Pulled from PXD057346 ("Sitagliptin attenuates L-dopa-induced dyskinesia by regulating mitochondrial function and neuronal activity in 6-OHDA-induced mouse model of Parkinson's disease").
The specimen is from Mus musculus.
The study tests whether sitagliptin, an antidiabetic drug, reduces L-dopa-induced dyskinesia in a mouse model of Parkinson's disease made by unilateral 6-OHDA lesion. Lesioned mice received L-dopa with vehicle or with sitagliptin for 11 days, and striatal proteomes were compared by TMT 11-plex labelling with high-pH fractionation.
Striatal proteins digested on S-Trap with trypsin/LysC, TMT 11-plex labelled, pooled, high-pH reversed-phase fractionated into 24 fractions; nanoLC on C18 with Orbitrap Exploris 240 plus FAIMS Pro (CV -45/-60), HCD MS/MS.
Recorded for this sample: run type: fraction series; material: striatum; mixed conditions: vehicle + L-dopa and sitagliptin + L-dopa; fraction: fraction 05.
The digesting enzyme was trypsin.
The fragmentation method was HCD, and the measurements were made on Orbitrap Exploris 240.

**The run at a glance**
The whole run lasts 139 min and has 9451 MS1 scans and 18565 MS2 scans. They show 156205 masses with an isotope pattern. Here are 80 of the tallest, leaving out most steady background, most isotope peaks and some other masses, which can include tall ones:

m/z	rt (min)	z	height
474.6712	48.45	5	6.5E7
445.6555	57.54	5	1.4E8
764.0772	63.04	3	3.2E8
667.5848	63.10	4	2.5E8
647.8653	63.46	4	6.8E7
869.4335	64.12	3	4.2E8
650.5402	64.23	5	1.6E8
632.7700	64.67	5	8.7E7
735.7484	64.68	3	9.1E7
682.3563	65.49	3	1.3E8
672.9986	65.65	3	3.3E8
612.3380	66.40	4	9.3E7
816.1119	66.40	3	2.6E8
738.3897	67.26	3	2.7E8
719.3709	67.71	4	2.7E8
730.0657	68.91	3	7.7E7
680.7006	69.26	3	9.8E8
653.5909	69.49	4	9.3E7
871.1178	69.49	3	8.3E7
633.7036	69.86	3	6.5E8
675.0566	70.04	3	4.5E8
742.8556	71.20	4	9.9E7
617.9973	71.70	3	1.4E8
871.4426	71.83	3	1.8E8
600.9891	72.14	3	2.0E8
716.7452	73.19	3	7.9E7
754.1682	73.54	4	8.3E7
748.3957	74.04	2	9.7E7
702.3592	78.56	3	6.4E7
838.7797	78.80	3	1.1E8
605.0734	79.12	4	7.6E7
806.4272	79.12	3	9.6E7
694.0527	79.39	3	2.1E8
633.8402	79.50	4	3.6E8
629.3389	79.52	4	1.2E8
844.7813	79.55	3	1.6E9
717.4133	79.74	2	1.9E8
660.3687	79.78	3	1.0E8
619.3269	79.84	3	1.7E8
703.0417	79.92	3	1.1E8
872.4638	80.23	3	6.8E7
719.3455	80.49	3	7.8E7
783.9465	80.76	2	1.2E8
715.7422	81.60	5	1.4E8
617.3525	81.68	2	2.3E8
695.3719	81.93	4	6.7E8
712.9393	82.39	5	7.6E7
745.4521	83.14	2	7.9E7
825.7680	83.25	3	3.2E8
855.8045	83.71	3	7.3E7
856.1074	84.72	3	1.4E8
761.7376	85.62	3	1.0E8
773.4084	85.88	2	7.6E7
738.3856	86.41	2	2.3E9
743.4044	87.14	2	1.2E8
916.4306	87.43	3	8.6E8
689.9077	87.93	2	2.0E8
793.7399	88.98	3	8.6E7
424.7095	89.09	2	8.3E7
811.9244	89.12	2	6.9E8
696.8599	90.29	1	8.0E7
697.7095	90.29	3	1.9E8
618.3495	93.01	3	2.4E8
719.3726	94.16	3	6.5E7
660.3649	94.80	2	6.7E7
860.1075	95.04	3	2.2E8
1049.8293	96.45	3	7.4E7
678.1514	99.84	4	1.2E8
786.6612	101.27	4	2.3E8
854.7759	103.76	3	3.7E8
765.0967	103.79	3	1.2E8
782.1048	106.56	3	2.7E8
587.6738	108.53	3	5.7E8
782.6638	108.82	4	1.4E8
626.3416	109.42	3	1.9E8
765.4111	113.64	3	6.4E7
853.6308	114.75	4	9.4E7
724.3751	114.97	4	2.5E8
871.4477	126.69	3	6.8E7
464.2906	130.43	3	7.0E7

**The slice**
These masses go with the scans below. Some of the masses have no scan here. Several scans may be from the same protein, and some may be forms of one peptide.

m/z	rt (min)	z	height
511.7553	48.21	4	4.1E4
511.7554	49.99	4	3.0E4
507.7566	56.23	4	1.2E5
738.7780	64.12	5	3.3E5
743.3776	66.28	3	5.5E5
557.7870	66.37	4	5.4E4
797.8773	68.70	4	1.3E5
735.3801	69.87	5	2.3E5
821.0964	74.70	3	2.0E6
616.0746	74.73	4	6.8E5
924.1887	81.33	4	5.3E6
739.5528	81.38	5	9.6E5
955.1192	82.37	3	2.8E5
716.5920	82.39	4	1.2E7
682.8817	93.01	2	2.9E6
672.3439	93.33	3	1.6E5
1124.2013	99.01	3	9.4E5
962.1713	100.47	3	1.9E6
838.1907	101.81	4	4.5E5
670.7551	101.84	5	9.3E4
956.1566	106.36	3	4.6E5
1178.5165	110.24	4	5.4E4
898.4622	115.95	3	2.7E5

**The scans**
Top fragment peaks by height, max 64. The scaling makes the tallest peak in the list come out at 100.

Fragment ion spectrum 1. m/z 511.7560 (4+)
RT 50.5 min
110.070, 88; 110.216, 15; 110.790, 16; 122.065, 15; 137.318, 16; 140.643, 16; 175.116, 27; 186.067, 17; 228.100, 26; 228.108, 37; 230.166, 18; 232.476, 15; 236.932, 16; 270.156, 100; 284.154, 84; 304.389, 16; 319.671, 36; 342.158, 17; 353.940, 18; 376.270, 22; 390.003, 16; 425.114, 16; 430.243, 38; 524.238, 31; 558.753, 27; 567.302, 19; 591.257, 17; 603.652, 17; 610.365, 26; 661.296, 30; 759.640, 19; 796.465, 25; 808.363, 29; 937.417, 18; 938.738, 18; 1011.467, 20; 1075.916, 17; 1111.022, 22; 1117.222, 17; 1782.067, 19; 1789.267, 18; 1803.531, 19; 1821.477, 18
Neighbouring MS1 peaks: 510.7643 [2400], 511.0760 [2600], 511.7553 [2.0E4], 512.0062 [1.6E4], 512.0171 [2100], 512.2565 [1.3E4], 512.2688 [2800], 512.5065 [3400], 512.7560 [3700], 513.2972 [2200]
Putative peptide: [TMT6plex]-EAHAILPM[Oxidation]QFHSFDR 0.99
Ions assigned:
- 175.116: y1
- 524.238: y4
- 661.296: y5
- 808.363: y6
- 430.243: b2
- 567.302: b3
- 284.154: b3^2
- 319.671: b4^2
- 110.070: Imm-H
- 230.166: cleaved tag

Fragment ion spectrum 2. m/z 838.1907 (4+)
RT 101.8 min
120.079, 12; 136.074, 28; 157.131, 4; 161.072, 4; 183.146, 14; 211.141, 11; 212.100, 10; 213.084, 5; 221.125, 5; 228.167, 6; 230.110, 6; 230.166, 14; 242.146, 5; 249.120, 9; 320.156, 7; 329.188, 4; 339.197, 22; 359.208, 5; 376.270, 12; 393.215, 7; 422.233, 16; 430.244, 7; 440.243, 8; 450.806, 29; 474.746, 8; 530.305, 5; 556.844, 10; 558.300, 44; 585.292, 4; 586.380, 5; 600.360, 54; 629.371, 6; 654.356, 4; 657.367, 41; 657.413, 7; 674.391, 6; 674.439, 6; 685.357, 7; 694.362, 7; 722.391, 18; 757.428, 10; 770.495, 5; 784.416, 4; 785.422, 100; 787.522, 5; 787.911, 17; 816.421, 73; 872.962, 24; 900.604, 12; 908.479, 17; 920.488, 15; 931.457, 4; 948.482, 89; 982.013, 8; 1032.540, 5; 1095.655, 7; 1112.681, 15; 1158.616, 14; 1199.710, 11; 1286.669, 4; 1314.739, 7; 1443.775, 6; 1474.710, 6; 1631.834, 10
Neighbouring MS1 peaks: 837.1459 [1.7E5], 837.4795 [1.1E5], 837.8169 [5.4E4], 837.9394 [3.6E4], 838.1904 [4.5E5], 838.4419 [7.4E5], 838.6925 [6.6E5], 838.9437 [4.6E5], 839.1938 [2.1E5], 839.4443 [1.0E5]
Putative peptide: [TMT6plex]-EAQVQYPLQTFAIGMEDSPDLLAARK[TMT6plex] 0.99
Ions assigned:
- 376.270: y1
- 674.439: y4
- 787.522: y5
- 900.604: y6
- 450.806: y6^2
- 1112.681: y8
- 556.844: y8^2
- 1199.710: y9
- 600.360: y9^2
- 1314.739: y10
- 1443.775: y11
- 722.391: y11^2
- 787.911: y12^2
- 1631.834: y13
- 816.421: y13^2
- 872.962: y14^2
- 908.479: y15^2
- 982.013: y16^2
- 1032.540: y17^2
- 359.208: b1
- 430.244: b2
- 558.300: b3
- 657.367: b4
- 785.422: b5
- 948.482: b6
- 1158.616: b8
- 1286.669: b9
- 586.380: y3-NH3
- 657.413: y4-NH3
- 770.495: y5-NH3
- 1095.655: y8-NH3
- 931.457: b6-NH3
- 530.305: a3
- 629.371: a4
- 757.428: a5
- 920.488: a6
- 183.146: PL-CO internal
- 211.141: PL internal
- 212.100: QT-H2O internal
- 213.084: PD internal
- 221.125: TF-CO internal
- 230.110: QT internal
- 242.146: LQ internal
- 249.120: TF internal
- 320.156: TFA internal
- 339.197: PLQ internal
- 440.243: PLQT internal
- 120.079: Imm-F
- 136.074: Imm-Y
- 230.166: cleaved tag

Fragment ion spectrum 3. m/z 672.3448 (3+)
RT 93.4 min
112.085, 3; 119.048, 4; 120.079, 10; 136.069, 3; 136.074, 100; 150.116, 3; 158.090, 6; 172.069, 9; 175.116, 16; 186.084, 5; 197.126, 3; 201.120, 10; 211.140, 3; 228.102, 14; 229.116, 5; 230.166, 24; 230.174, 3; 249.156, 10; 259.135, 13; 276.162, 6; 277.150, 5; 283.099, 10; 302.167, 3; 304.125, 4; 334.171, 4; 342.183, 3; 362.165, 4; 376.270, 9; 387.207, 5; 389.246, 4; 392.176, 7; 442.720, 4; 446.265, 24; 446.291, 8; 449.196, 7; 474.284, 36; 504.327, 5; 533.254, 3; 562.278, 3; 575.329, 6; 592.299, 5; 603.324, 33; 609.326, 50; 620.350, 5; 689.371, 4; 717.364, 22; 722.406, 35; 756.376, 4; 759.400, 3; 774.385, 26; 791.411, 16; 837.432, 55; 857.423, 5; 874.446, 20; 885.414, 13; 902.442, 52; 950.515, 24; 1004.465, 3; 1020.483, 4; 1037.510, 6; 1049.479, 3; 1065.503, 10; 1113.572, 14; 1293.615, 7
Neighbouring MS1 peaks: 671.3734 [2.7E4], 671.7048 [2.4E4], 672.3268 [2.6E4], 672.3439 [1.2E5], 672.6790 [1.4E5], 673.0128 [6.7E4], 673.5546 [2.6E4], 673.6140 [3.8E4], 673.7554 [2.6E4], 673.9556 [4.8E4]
Putative peptide: [TMT6plex]-PFENGQYLDIYGITR 0.99
Ions assigned:
- 175.116: y1
- 276.162: y2
- 389.246: y3
- 446.265: y4
- 609.326: y5
- 722.406: y6
- 837.432: y7
- 950.515: y8
- 1113.572: y9
- 474.284: b2
- 603.324: b3
- 717.364: b4
- 774.385: b5
- 902.442: b6
- 1065.503: b7
- 1293.615: b9
- 158.090: y1-NH3
- 259.135: y2-NH3
- 592.299: y5-NH3
- 756.376: b5-H2O
- 885.414: b6-NH3
- 446.291: a2
- 575.329: a3
- 689.371: a4
- 874.446: a6
- 1037.510: a7
- 172.069: NG internal
- 186.084: GQ internal
- 201.120: LD-CO internal
- 229.116: LD internal
- 249.156: YL-CO internal
- 277.150: YL internal
- 334.171: IYG internal
- 392.176: YLD internal
- 449.196: DIYG internal
- 112.085: Imm-R-NH3
- 120.079: Imm-F
- 136.074: Imm-Y
- 230.166: cleaved tag

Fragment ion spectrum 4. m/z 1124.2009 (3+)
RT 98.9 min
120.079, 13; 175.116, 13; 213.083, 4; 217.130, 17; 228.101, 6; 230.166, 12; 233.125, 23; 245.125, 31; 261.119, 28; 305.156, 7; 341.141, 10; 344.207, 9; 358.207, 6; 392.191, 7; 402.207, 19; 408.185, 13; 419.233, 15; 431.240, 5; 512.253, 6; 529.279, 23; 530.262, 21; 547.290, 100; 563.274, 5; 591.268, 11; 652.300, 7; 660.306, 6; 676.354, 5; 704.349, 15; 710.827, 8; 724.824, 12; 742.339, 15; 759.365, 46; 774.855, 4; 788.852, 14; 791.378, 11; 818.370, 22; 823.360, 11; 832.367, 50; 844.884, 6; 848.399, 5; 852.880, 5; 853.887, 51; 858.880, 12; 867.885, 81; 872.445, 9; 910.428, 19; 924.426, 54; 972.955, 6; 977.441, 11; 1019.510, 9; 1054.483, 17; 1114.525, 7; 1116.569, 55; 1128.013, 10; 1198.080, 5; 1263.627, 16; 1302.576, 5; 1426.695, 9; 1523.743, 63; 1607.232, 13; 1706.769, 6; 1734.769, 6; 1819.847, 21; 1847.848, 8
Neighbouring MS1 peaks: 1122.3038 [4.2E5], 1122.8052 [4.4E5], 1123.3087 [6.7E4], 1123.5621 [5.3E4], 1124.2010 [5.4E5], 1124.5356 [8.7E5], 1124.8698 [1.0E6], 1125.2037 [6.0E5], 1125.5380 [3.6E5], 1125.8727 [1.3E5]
Putative peptide: [TMT6plex]-NSC[Carbamidomethyl]ISGERGEEQSAIPYFPFIPDQPFR 0.99
Ions assigned:
- 175.116: y1
- 419.233: y3
- 547.290: y4
- 759.365: y6
- 872.445: y7
- 1019.510: y8
- 1116.569: y9
- 1263.627: y10
- 1426.695: y11
- 1523.743: y12
- 344.207: b1
- 431.240: b2
- 591.268: b3
- 704.349: b4
- 791.378: b5
- 848.399: b6
- 977.441: b7
- 660.306: b10^2
- 724.824: b11^2
- 788.852: b12^2
- 832.367: b13^2
- 1734.769: b14
- 867.885: b14^2
- 1847.848: b15
- 924.426: b15^2
- 972.955: b16^2
- 1054.483: b17^2
- 1128.013: b18^2
- 305.156: y2-NH3
- 402.207: y3-NH3
- 529.279: y4-H2O
- 530.262: y4-NH3
- 742.339: y6-NH3
- 1302.576: b10-NH3
- 823.360: b13-H2O^2
- 858.880: b14-H2O^2
- 563.274: a3
- 676.354: a4
- 1706.769: a14
- 1819.847: a15
- 213.083: PD internal
- 217.130: FP-CO internal
- 233.125: PY-CO internal
- 245.125: FP internal
- 261.119: PY internal
- 341.141: PDQ internal
- 358.207: PFI internal
- 392.191: FPF internal
- 408.185: PYF internal
- 652.300: PYFPF internal
- 120.079: Imm-F
- 230.166: cleaved tag

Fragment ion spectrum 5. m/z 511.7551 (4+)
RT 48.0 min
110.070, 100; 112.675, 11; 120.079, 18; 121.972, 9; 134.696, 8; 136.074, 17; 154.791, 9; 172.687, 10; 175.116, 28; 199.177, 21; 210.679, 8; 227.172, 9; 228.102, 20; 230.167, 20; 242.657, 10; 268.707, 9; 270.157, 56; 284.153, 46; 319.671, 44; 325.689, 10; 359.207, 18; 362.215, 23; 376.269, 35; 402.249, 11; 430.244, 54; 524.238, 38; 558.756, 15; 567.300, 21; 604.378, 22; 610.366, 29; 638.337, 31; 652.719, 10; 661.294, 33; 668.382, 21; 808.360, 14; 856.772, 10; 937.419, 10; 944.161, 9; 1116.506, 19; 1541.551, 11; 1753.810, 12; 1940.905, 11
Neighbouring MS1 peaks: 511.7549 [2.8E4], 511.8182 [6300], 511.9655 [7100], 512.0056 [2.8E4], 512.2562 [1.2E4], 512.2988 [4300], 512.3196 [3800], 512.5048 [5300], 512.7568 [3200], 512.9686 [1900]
Same precursor as scan 1, but 3 min earlier. Shared peaks include scan 1's b2, b3, b3^2, b4^2, y1, y4, y5 and y6.
Putative peptide: [TMT6plex]-EAHAILPM[Oxidation]QFHSFDR 0.99
Ions assigned:
- 175.116: y1
- 524.238: y4
- 661.294: y5
- 808.360: y6
- 359.207: b1
- 430.244: b2
- 567.300: b3
- 284.153: b3^2
- 638.337: b4
- 319.671: b4^2
- 1116.506: y9-CH4SO
- 402.249: a2
- 199.177: IL-CO internal
- 227.172: IL internal
- 110.070: Imm-H
- 120.079: Imm-F
- 230.167: cleaved tag

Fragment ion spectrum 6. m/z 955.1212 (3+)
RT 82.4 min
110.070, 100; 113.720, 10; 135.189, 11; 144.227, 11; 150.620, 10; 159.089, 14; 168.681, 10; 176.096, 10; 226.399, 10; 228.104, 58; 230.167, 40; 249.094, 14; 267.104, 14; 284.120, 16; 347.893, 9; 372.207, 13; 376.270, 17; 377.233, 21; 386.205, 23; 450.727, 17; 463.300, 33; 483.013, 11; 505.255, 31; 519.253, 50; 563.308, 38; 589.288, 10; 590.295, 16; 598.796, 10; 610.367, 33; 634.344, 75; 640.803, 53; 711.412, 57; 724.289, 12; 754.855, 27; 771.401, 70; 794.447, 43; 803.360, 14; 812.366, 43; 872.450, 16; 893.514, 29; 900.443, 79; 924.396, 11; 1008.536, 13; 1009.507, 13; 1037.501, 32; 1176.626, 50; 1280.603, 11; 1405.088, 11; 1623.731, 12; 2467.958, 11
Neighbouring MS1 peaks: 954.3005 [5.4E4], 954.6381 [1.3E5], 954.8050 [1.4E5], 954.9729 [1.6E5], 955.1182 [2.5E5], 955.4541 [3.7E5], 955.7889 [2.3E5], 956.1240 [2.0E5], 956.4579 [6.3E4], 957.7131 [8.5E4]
Putative peptide: [TMT6plex]-FWAHEHWGLDDPADVM[Oxidation]TFSK[TMT6plex] 0.99
Ions assigned:
- 376.270: y1
- 463.300: y2
- 610.367: y3
- 711.412: y4
- 377.233: b1
- 563.308: b2
- 634.344: b3
- 771.401: b4
- 386.205: b4^2
- 900.443: b5
- 450.727: b5^2
- 1037.501: b6
- 519.253: b6^2
- 1280.603: b8
- 640.803: b8^2
- 754.855: b10^2
- 1623.731: b11
- 812.366: b11^2
- 794.447: y5-CH4SO
- 893.514: y6-CH4SO
- 1008.536: y7-CH4SO
- 1176.626: y9-CH4SO
- 803.360: b11-H2O^2
- 872.450: a5
- 1009.507: a6
- 249.094: HE-H2O internal
- 267.104: HE internal
- 284.120: DPA internal
- 110.070: Imm-H
- 159.089: Imm-W
- 230.167: cleaved tag

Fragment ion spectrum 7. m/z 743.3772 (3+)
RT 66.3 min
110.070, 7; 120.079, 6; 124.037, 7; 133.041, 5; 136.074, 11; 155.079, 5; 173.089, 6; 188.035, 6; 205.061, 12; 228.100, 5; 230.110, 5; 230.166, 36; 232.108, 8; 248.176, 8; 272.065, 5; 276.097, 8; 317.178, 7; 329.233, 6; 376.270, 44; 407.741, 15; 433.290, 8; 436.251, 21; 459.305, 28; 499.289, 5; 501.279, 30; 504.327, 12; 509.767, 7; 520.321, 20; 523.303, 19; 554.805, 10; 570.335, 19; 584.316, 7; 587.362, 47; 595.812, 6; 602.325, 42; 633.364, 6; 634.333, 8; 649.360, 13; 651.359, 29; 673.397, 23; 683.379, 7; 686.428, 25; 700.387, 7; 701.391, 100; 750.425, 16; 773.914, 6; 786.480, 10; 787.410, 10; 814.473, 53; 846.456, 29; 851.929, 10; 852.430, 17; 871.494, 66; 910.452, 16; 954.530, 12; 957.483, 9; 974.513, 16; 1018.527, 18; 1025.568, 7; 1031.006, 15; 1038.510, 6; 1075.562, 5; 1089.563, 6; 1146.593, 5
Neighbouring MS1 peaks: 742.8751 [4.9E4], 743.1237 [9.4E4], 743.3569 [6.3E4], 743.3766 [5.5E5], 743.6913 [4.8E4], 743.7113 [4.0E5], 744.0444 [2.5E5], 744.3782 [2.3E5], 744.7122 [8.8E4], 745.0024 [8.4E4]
Putative peptide: [TMT6plex]-VGDTVLGM[Oxidation]ATQC[Carbamidomethyl]VQM[Oxidation]K[TMT6plex] 0.99
Ions assigned:
- 376.270: y1
- 523.303: y2
- 651.359: y3
- 750.425: y4
- 910.452: y5
- 1038.510: y6
- 329.233: b1
- 501.279: b3
- 602.325: b4
- 701.391: b5
- 814.473: b6
- 871.494: b7
- 1018.527: b8
- 1089.563: b9
- 459.305: y2-CH4SO
- 587.362: y3-CH4SO
- 634.333: y3-NH3
- 686.428: y4-CH4SO
- 846.456: y5-CH4SO
- 974.513: y6-CH4SO
- 1075.562: y7-CH4SO
- 1146.593: y8-CH4SO
- 584.316: b4-H2O
- 683.379: b5-H2O
- 954.530: b8-CH4SO
- 1025.568: b9-CH4SO
- 673.397: a5
- 786.480: a6
- 155.079: AT-H2O internal
- 173.089: AT internal
- 205.061: GM[Oxidation] internal
- 230.110: TQ internal
- 276.097: QM[Oxidation] internal
- 133.041: Imm-C(cam)
- 230.166: cleaved tag

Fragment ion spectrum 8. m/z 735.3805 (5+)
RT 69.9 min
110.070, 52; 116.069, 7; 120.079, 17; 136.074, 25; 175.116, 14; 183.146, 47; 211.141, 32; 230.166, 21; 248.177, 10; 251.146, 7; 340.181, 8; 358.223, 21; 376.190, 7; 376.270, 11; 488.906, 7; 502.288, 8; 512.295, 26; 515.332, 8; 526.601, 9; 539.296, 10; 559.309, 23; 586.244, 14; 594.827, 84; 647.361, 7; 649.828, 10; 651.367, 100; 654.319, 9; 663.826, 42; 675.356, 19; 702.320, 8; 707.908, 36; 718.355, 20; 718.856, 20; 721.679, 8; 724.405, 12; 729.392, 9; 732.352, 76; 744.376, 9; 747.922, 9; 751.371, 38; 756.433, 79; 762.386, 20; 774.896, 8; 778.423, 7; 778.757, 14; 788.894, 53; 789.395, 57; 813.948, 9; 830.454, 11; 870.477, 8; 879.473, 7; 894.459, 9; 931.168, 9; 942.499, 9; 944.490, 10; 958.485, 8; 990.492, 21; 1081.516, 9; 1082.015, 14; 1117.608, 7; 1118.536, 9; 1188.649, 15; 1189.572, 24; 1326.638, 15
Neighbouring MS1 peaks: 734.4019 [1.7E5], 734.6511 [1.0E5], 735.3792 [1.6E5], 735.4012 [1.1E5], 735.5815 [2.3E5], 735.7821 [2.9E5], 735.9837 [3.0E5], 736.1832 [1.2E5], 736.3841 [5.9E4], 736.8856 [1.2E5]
Putative peptide: [TMT6plex]-GAPGYSLDQAHHLPIEMDPLIANNSGVNK[TMT6plex]R 0.99
Ions assigned:
- 175.116: y1
- 502.288: y7^2
- 1117.608: y8
- 559.309: y8^2
- 1188.649: y9
- 594.827: y9^2
- 651.367: y10^2
- 707.908: y11^2
- 756.433: y12^2
- 813.948: y13^2
- 879.473: y14^2
- 358.223: b2
- 512.295: b4
- 675.356: b5
- 762.386: b6
- 990.492: b8
- 1326.638: b11
- 663.826: b11^2
- 732.352: b12^2
- 788.894: b13^2
- 958.485: b16^2
- 1081.516: b18^2
- 747.922: y12-NH3^2
- 744.376: b6-H2O
- 647.361: a5
- 183.146: LP-CO internal
- 211.141: LP internal
- 251.146: HL internal
- 340.181: PIE internal
- 586.244: PIEMD internal
- 110.070: Imm-H
- 136.074: Imm-Y
- 230.166: cleaved tag
- 789.395: b13^2 iso1
- 1082.015: b18^2 iso1

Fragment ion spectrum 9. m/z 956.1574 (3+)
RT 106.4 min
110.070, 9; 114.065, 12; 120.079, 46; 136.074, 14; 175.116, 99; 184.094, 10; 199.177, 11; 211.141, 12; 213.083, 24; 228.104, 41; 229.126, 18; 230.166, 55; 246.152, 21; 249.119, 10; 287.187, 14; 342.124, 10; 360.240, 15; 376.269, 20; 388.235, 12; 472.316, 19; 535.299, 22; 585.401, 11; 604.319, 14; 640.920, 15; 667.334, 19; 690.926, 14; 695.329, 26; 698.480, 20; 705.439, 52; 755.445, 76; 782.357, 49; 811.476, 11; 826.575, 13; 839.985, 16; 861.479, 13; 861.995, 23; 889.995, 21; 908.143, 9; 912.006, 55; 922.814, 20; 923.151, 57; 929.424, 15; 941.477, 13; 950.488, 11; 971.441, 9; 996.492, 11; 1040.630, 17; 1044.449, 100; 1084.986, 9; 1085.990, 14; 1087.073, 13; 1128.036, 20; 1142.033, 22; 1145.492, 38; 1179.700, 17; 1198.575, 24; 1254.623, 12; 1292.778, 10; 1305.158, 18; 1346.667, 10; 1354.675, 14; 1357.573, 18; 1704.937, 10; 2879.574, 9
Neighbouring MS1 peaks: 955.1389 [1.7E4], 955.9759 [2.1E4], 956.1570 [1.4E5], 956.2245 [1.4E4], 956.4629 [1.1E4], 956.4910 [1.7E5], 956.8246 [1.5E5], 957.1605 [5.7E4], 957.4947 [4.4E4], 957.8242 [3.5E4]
Putative peptide: [TMT6plex]-GTFC[Carbamidomethyl]SFDTPDEAIRNK[Succinyl]LILIAR 0.85; another sequence or form 0.15
Ions assigned:
- 175.116: y1
- 246.152: y2
- 472.316: y4
- 585.401: y5
- 698.480: y6
- 1040.630: y8
- 690.926: y11^2
- 755.445: y12^2
- 861.479: y14^2
- 912.006: y15^2
- 287.187: b1
- 388.235: b2
- 535.299: b3
- 695.329: b4
- 782.357: b5
- 929.424: b6
- 1044.449: b7
- 1145.492: b8
- 1357.573: b10
- 1084.986: b16^2
- 1254.623: b19^2
- 1346.667: b21^2
- 229.126: y2-NH3
- 1179.700: y9-NH3
- 1292.778: y10-NH3
- 1704.937: y14-NH3
- 360.240: a2
- 667.334: a4
- 950.488: prec-NH3^3
- 213.083: PD internal
- 249.119: TF internal
- 342.124: PDE internal
- 120.079: Imm-F
- 230.166: cleaved tag

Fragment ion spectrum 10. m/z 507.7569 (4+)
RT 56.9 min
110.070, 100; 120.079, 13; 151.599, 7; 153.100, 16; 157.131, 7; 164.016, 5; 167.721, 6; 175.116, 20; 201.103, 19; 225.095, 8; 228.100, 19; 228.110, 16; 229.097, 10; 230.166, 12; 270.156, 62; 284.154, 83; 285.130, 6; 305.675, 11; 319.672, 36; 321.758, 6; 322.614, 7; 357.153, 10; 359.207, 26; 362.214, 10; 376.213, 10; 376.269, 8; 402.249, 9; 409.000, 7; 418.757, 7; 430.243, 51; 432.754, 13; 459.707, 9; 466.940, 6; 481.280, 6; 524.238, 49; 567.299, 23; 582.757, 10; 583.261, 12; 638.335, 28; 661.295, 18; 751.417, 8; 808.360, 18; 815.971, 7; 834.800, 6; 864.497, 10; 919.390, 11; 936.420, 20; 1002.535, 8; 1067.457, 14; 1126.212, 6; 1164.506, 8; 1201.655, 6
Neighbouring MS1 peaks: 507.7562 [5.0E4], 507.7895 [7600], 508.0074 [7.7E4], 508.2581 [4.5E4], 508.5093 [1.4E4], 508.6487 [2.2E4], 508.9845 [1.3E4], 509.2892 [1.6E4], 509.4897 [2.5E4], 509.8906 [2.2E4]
Compared with scan 5, the neutral mass is about 15.99 Da lighter. Shared peaks include scan 5's b3, b3^2, b4, b4^2, y1, y4, y5 and y6.
Putative peptide: [TMT6plex]-EAHAILPMQFHSFDR 0.99
Ions assigned:
- 175.116: y1
- 524.238: y4
- 661.295: y5
- 808.360: y6
- 936.420: y7
- 1067.457: y8
- 1164.506: y9
- 582.757: y9^2
- 359.207: b1
- 430.243: b2
- 567.299: b3
- 284.154: b3^2
- 638.335: b4
- 319.672: b4^2
- 751.417: b5
- 376.213: b5^2
- 864.497: b6
- 432.754: b6^2
- 481.280: b7^2
- 919.390: y7-NH3
- 459.707: y7-H2O^2
- 402.249: a2
- 201.103: PM-CO internal
- 225.095: HS internal
- 229.097: PM internal
- 285.130: FH internal
- 357.153: PMQ internal
- 110.070: Imm-H
- 120.079: Imm-F
- 230.166: cleaved tag
- 583.261: y9^2 iso1

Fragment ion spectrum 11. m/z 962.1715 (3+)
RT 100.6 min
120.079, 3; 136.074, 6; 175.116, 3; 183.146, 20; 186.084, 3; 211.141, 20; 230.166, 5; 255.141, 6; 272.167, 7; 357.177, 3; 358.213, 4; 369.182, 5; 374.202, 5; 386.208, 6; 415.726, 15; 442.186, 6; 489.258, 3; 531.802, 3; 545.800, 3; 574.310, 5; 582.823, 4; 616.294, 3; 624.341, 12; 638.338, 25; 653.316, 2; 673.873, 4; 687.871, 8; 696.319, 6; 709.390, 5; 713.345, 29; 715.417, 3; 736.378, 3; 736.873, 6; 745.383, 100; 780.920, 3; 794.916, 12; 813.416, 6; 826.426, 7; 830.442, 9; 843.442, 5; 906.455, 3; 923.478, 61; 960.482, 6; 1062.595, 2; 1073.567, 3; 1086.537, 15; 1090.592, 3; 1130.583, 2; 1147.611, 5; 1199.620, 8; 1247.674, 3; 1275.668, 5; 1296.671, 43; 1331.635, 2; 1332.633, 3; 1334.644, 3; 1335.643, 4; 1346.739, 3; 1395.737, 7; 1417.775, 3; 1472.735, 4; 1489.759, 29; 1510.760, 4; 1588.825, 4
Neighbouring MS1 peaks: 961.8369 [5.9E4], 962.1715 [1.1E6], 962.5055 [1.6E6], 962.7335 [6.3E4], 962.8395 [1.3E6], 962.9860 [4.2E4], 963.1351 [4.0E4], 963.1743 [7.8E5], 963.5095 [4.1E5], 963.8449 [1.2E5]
Putative peptide: [TMT6plex]-LTRDDFLGQVDVPLYPLPTENPR 0.99
Ions assigned:
- 175.116: y1
- 272.167: y2
- 386.208: y3
- 616.294: y5
- 713.345: y6
- 357.177: y6^2
- 826.426: y7
- 923.478: y8
- 1086.537: y9
- 1199.620: y10
- 1296.671: y11
- 1395.737: y12
- 1510.760: y13
- 715.417: b4
- 358.213: b4^2
- 830.442: b5
- 415.726: b5^2
- 489.258: b6^2
- 1090.592: b7
- 545.800: b7^2
- 1147.611: b8
- 574.310: b8^2
- 1275.668: b9
- 638.338: b9^2
- 687.871: b10^2
- 1489.759: b11
- 745.383: b11^2
- 1588.825: b12
- 794.916: b12^2
- 843.442: b13^2
- 255.141: y2-NH3
- 369.182: y3-NH3
- 696.319: y6-NH3
- 906.455: y8-NH3
- 813.416: b5-NH3
- 960.482: b6-NH3
- 1073.567: b7-NH3
- 1130.583: b8-NH3
- 1472.735: b11-NH3
- 736.378: b11-H2O^2
- 736.873: b11-NH3^2
- 1062.595: a7
- 1247.674: a9
- 183.146: PL-CO internal
- 186.084: GQ internal
- 211.141: PL internal
- 374.202: PLY internal
- 442.186: PTEN internal
- 120.079: Imm-F
- 136.074: Imm-Y
- 230.166: cleaved tag

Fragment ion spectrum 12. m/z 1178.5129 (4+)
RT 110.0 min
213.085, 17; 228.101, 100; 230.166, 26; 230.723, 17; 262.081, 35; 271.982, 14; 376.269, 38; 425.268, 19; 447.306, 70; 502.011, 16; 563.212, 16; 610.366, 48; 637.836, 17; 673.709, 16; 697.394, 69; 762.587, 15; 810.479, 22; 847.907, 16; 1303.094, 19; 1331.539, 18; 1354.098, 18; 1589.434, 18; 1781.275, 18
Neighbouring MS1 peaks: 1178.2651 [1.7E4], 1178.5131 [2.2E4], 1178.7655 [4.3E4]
Putative peptide: not identified

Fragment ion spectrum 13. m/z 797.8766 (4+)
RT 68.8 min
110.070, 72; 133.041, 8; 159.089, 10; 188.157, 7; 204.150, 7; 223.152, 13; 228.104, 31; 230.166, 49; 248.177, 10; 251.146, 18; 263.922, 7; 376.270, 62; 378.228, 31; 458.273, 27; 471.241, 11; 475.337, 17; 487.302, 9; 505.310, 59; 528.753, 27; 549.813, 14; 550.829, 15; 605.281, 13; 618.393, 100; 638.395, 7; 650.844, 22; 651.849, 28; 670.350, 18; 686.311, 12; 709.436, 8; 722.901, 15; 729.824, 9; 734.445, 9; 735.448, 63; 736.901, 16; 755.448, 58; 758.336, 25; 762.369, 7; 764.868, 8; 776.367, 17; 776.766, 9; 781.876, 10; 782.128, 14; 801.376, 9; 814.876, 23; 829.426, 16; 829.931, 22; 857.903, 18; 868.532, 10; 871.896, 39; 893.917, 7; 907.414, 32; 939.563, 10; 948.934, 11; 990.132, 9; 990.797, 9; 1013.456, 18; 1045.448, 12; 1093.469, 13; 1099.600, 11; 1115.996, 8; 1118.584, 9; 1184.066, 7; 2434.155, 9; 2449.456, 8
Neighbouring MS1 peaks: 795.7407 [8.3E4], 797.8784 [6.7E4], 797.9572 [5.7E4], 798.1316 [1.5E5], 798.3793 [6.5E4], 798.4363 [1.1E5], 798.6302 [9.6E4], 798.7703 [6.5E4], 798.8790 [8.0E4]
Putative peptide: [TMT6plex]-K[Succinyl]PDRDDWESGLNAM[Oxidation]EC[Carbamidomethyl]ALHLEK[TMT6plex] 0.90
Ions assigned:
- 376.270: y1
- 505.310: y2
- 618.393: y3
- 755.448: y4
- 378.228: y4^2
- 868.532: y5
- 939.563: y6
- 1099.600: y7
- 458.273: b1
- 670.350: b3
- 471.241: b5^2
- 528.753: b6^2
- 686.311: b8^2
- 729.824: b9^2
- 758.336: b10^2
- 814.876: b11^2
- 871.896: b12^2
- 907.414: b13^2
- 605.281: b13^3
- 1045.448: b15^2
- 487.302: y2-H2O
- 1115.996: y17-NH3^2
- 781.876: prec-CH4SO^4
- 223.152: LH-CO internal
- 251.146: LH internal
- 110.070: Imm-H
- 133.041: Imm-C(cam)
- 159.089: Imm-W
- 230.166: cleaved tag
- 782.128: prec-CH4SO^4 iso1

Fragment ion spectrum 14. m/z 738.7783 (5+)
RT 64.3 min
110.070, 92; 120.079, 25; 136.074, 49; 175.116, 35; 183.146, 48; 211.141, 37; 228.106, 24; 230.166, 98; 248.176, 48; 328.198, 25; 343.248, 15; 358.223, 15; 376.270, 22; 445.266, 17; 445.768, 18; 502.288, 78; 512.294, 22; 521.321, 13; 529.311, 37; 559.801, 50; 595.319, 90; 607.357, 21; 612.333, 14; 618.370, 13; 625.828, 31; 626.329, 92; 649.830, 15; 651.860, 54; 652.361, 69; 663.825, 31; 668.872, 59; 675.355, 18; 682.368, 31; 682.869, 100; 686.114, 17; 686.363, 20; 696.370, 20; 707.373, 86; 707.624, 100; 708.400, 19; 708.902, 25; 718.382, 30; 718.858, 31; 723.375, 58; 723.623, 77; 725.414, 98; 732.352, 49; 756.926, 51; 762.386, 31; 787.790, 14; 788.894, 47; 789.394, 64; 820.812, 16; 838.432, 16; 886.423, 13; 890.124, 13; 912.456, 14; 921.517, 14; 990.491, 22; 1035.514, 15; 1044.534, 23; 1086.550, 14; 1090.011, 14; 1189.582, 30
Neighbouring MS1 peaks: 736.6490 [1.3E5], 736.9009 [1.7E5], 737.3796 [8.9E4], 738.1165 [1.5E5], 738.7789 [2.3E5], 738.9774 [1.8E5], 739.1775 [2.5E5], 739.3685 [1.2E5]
Against scan 8, this peptide measures about 16.99 Da heavier. Recurring here: scan 8's b5, b6, b8, b11^2, b12^2, b13^2, y1 and y7^2.
Putative peptide: [TMT6plex]-GAPGYSLDQAHHLPIEM[Oxidation]DPLIAN[Deamidated]NSGVNK[TMT6plex]R 0.55; [TMT6plex]-GAPGYSLDQAHHLPIEM[Oxidation]DPLIANN[Deamidated]SGVNK[TMT6plex]R 0.35; [TMT6plex]-GAPGYSLDQAHHLPIEM[Oxidation]DPLIANNSGVN[Deamidated]K[TMT6plex]R 0.05
Ions assigned for the first candidate:
- 175.116: y1
- 445.266: y6^2
- 502.288: y7^2
- 559.801: y8^2
- 595.319: y9^2
- 651.860: y10^2
- 708.400: y11^2
- 756.926: y12^2
- 358.223: b2
- 512.294: b4
- 675.355: b5
- 762.386: b6
- 990.491: b8
- 1189.582: b10
- 663.825: b11^2
- 732.352: b12^2
- 788.894: b13^2
- 110.070: Imm-H
- 136.074: Imm-Y
- 230.166: cleaved tag
- 445.768: y6^2 iso1
- 652.361: y10^2 iso1
- 708.902: y11^2 iso1
- 789.394: b13^2 iso1

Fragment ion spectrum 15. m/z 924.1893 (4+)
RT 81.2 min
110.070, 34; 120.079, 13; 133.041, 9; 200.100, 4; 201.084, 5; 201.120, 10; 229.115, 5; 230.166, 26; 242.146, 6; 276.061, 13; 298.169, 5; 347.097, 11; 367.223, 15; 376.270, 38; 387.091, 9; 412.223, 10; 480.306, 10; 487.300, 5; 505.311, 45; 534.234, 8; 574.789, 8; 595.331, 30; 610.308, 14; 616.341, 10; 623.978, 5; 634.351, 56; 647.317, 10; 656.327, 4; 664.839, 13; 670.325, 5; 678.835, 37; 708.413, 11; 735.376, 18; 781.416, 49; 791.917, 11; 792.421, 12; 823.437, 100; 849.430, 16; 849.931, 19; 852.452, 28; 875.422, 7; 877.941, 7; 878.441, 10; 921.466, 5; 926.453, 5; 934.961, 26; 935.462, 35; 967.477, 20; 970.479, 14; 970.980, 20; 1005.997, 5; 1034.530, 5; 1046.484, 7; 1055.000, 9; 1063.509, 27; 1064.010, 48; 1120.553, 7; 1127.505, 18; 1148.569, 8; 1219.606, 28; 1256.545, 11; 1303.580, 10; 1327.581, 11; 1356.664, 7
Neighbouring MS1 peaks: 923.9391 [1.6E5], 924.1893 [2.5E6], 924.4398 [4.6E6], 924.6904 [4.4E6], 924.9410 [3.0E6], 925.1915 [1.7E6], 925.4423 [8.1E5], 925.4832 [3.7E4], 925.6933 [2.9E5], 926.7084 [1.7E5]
Putative peptide: [TMT6plex]-HIDIDPNNAHILDGNAADLQAEC[Carbamidomethyl]DAFEEK[TMT6plex] 0.99
Ions assigned:
- 376.270: y1
- 505.311: y2
- 634.351: y3
- 781.416: y4
- 852.452: y5
- 967.477: y6
- 1127.505: y7
- 1256.545: y8
- 1327.581: y9
- 367.223: b1
- 480.306: b2
- 595.331: b3
- 298.169: b3^2
- 708.413: b4
- 823.437: b5
- 412.223: b5^2
- 1034.530: b7
- 1148.569: b8
- 574.789: b8^2
- 1219.606: b9
- 610.308: b9^2
- 1356.664: b10
- 678.835: b10^2
- 735.376: b11^2
- 791.917: b12^2
- 849.430: b13^2
- 877.941: b14^2
- 934.961: b15^2
- 970.479: b16^2
- 647.317: b16^3
- 1005.997: b17^2
- 1063.509: b18^2
- 487.300: y2-H2O
- 616.341: y3-H2O
- 670.325: b10-NH3^2
- 926.453: b15-NH3^2
- 1055.000: b18-NH3^2
- 200.100: QA internal
- 201.084: AE internal
- 201.120: ID-CO internal
- 229.115: ID internal
- 242.146: LQ internal
- 276.061: C[Carbamidomethyl]D internal
- 347.097: C[Carbamidomethyl]DA internal
- 534.234: PNNAH internal
- 110.070: Imm-H
- 120.079: Imm-F
- 133.041: Imm-C(cam)
- 230.166: cleaved tag
- 792.421: b12^2 iso1
- 849.931: b13^2 iso1
- 878.441: b14^2 iso1
- 935.462: b15^2 iso1
- 970.980: b16^2 iso1
- 1064.010: b18^2 iso1

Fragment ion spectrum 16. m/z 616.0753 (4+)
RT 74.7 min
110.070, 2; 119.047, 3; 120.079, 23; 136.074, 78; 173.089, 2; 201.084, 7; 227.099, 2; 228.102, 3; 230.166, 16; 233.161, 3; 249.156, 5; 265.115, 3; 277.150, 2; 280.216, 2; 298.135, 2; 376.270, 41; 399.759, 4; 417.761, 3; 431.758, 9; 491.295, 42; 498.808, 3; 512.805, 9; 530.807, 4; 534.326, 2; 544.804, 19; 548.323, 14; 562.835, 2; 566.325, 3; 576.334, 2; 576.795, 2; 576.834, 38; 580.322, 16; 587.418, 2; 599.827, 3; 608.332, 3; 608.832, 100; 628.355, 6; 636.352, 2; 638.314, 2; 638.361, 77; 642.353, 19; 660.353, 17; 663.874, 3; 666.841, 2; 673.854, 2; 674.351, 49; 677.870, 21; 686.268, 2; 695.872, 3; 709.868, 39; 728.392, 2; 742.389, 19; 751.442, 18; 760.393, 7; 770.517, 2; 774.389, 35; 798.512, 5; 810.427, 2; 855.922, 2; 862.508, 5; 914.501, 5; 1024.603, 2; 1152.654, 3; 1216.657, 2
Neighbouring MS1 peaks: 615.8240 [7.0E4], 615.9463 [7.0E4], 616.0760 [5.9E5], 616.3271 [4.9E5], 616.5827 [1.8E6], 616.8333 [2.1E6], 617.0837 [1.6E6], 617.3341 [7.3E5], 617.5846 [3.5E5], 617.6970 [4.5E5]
Putative peptide: [TMT6plex]-K[TMT6plex]M[Oxidation]GAPEAGMAEYLFDK[TMT6plex] 0.99
Ions assigned:
- 376.270: y1
- 491.295: y2
- 638.361: y3
- 751.442: y4
- 914.501: y5
- 587.418: b1
- 862.508: b4
- 431.758: b4^2
- 544.804: b6^2
- 580.322: b7^2
- 1216.657: b8
- 608.832: b8^2
- 674.351: b9^2
- 709.868: b10^2
- 774.389: b11^2
- 855.922: b12^2
- 798.512: b4-CH4SO
- 1024.603: b6-CH4SO
- 1152.654: b8-CH4SO
- 599.827: b8-H2O^2
- 173.089: EA-CO internal
- 201.084: EA internal
- 227.099: PE internal
- 249.156: YL-CO internal
- 277.150: YL internal
- 298.135: APE internal
- 120.079: Imm-F
- 136.074: Imm-Y
- 230.166: cleaved tag

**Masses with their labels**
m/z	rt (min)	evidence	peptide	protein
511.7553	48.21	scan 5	[TMT6plex]-EAHAILPM[Oxidation]QFHSFDR	Nbea
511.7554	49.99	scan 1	[TMT6plex]-EAHAILPM[Oxidation]QFHSFDR	Nbea
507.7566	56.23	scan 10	[TMT6plex]-EAHAILPMQFHSFDR	Nbea
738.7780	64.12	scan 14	[TMT6plex]-GAPGYSLDQAHHLPIEM[Oxidation]DPLIAN[Deamidated]NSGVNK[TMT6plex]R (site uncertain)	Nbea
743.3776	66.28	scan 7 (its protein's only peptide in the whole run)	[TMT6plex]-VGDTVLGM[Oxidation]ATQC[Carbamidomethyl]VQM[Oxidation]K[TMT6plex]	Ago2 (rests on one peptide)
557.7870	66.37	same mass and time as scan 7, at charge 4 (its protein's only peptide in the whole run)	[TMT6plex]-VGDTVLGM[Oxidation]ATQC[Carbamidomethyl]VQM[Oxidation]K[TMT6plex]	Ago2 (rests on one peptide)
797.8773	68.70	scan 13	[TMT6plex]-K[Succinyl]PDRDDWESGLNAM[Oxidation]EC[Carbamidomethyl]ALHLEK[TMT6plex]	Fth1
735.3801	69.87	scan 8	[TMT6plex]-GAPGYSLDQAHHLPIEMDPLIANNSGVNK[TMT6plex]R	Nbea
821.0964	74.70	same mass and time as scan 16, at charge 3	[TMT6plex]-K[TMT6plex]M[Oxidation]GAPEAGMAEYLFDK[TMT6plex]	Fth1
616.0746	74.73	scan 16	[TMT6plex]-K[TMT6plex]M[Oxidation]GAPEAGMAEYLFDK[TMT6plex]	Fth1
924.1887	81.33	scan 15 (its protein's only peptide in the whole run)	[TMT6plex]-HIDIDPNNAHILDGNAADLQAEC[Carbamidomethyl]DAFEEK[TMT6plex]	Gnpda2 (rests on one peptide)
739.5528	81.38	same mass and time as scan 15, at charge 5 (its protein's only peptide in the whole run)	[TMT6plex]-HIDIDPNNAHILDGNAADLQAEC[Carbamidomethyl]DAFEEK[TMT6plex]	Gnpda2 (rests on one peptide)
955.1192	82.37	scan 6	[TMT6plex]-FWAHEHWGLDDPADVM[Oxidation]TFSK[TMT6plex]	Abat
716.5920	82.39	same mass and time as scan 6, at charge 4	[TMT6plex]-FWAHEHWGLDDPADVM[Oxidation]TFSK[TMT6plex]	Abat
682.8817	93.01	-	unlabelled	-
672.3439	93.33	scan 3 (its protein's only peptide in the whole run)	[TMT6plex]-PFENGQYLDIYGITR	Negr1 (rests on one peptide)
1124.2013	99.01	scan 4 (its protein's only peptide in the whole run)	[TMT6plex]-NSC[Carbamidomethyl]ISGERGEEQSAIPYFPFIPDQPFR	Lgalsl (rests on one peptide)
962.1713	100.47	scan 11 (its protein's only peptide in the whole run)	[TMT6plex]-LTRDDFLGQVDVPLYPLPTENPR	Nedd4 (rests on one peptide)
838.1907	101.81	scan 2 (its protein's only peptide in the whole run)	[TMT6plex]-EAQVQYPLQTFAIGMEDSPDLLAARK[TMT6plex]	Asns (rests on one peptide)
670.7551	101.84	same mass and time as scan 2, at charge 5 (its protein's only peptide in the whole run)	[TMT6plex]-EAQVQYPLQTFAIGMEDSPDLLAARK[TMT6plex]	Asns (rests on one peptide)
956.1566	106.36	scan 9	[TMT6plex]-GTFC[Carbamidomethyl]SFDTPDEAIRNK[Succinyl]LILIAR	Abat
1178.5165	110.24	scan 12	unlabelled	-
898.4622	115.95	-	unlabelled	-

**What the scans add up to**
- Scans 1, 5, 8, 10 and 14: 2 peptides of Neurobeachin (Nbea, Q9EPN1). These scans cover residues 1765-1779 and 2627-2656 of its 2936 residues.
- Scans 6 and 9: 2 peptides of 4-aminobutyrate aminotransferase, mitochondrial (Abat, P61922). These scans cover residues 338-357 and 437-458 of its 500 residues.
- Scans 13 and 16: 2 peptides of Ferritin heavy chain (Fth1, P09528). These scans cover residues 88-109 and 158-173 of its 182 residues.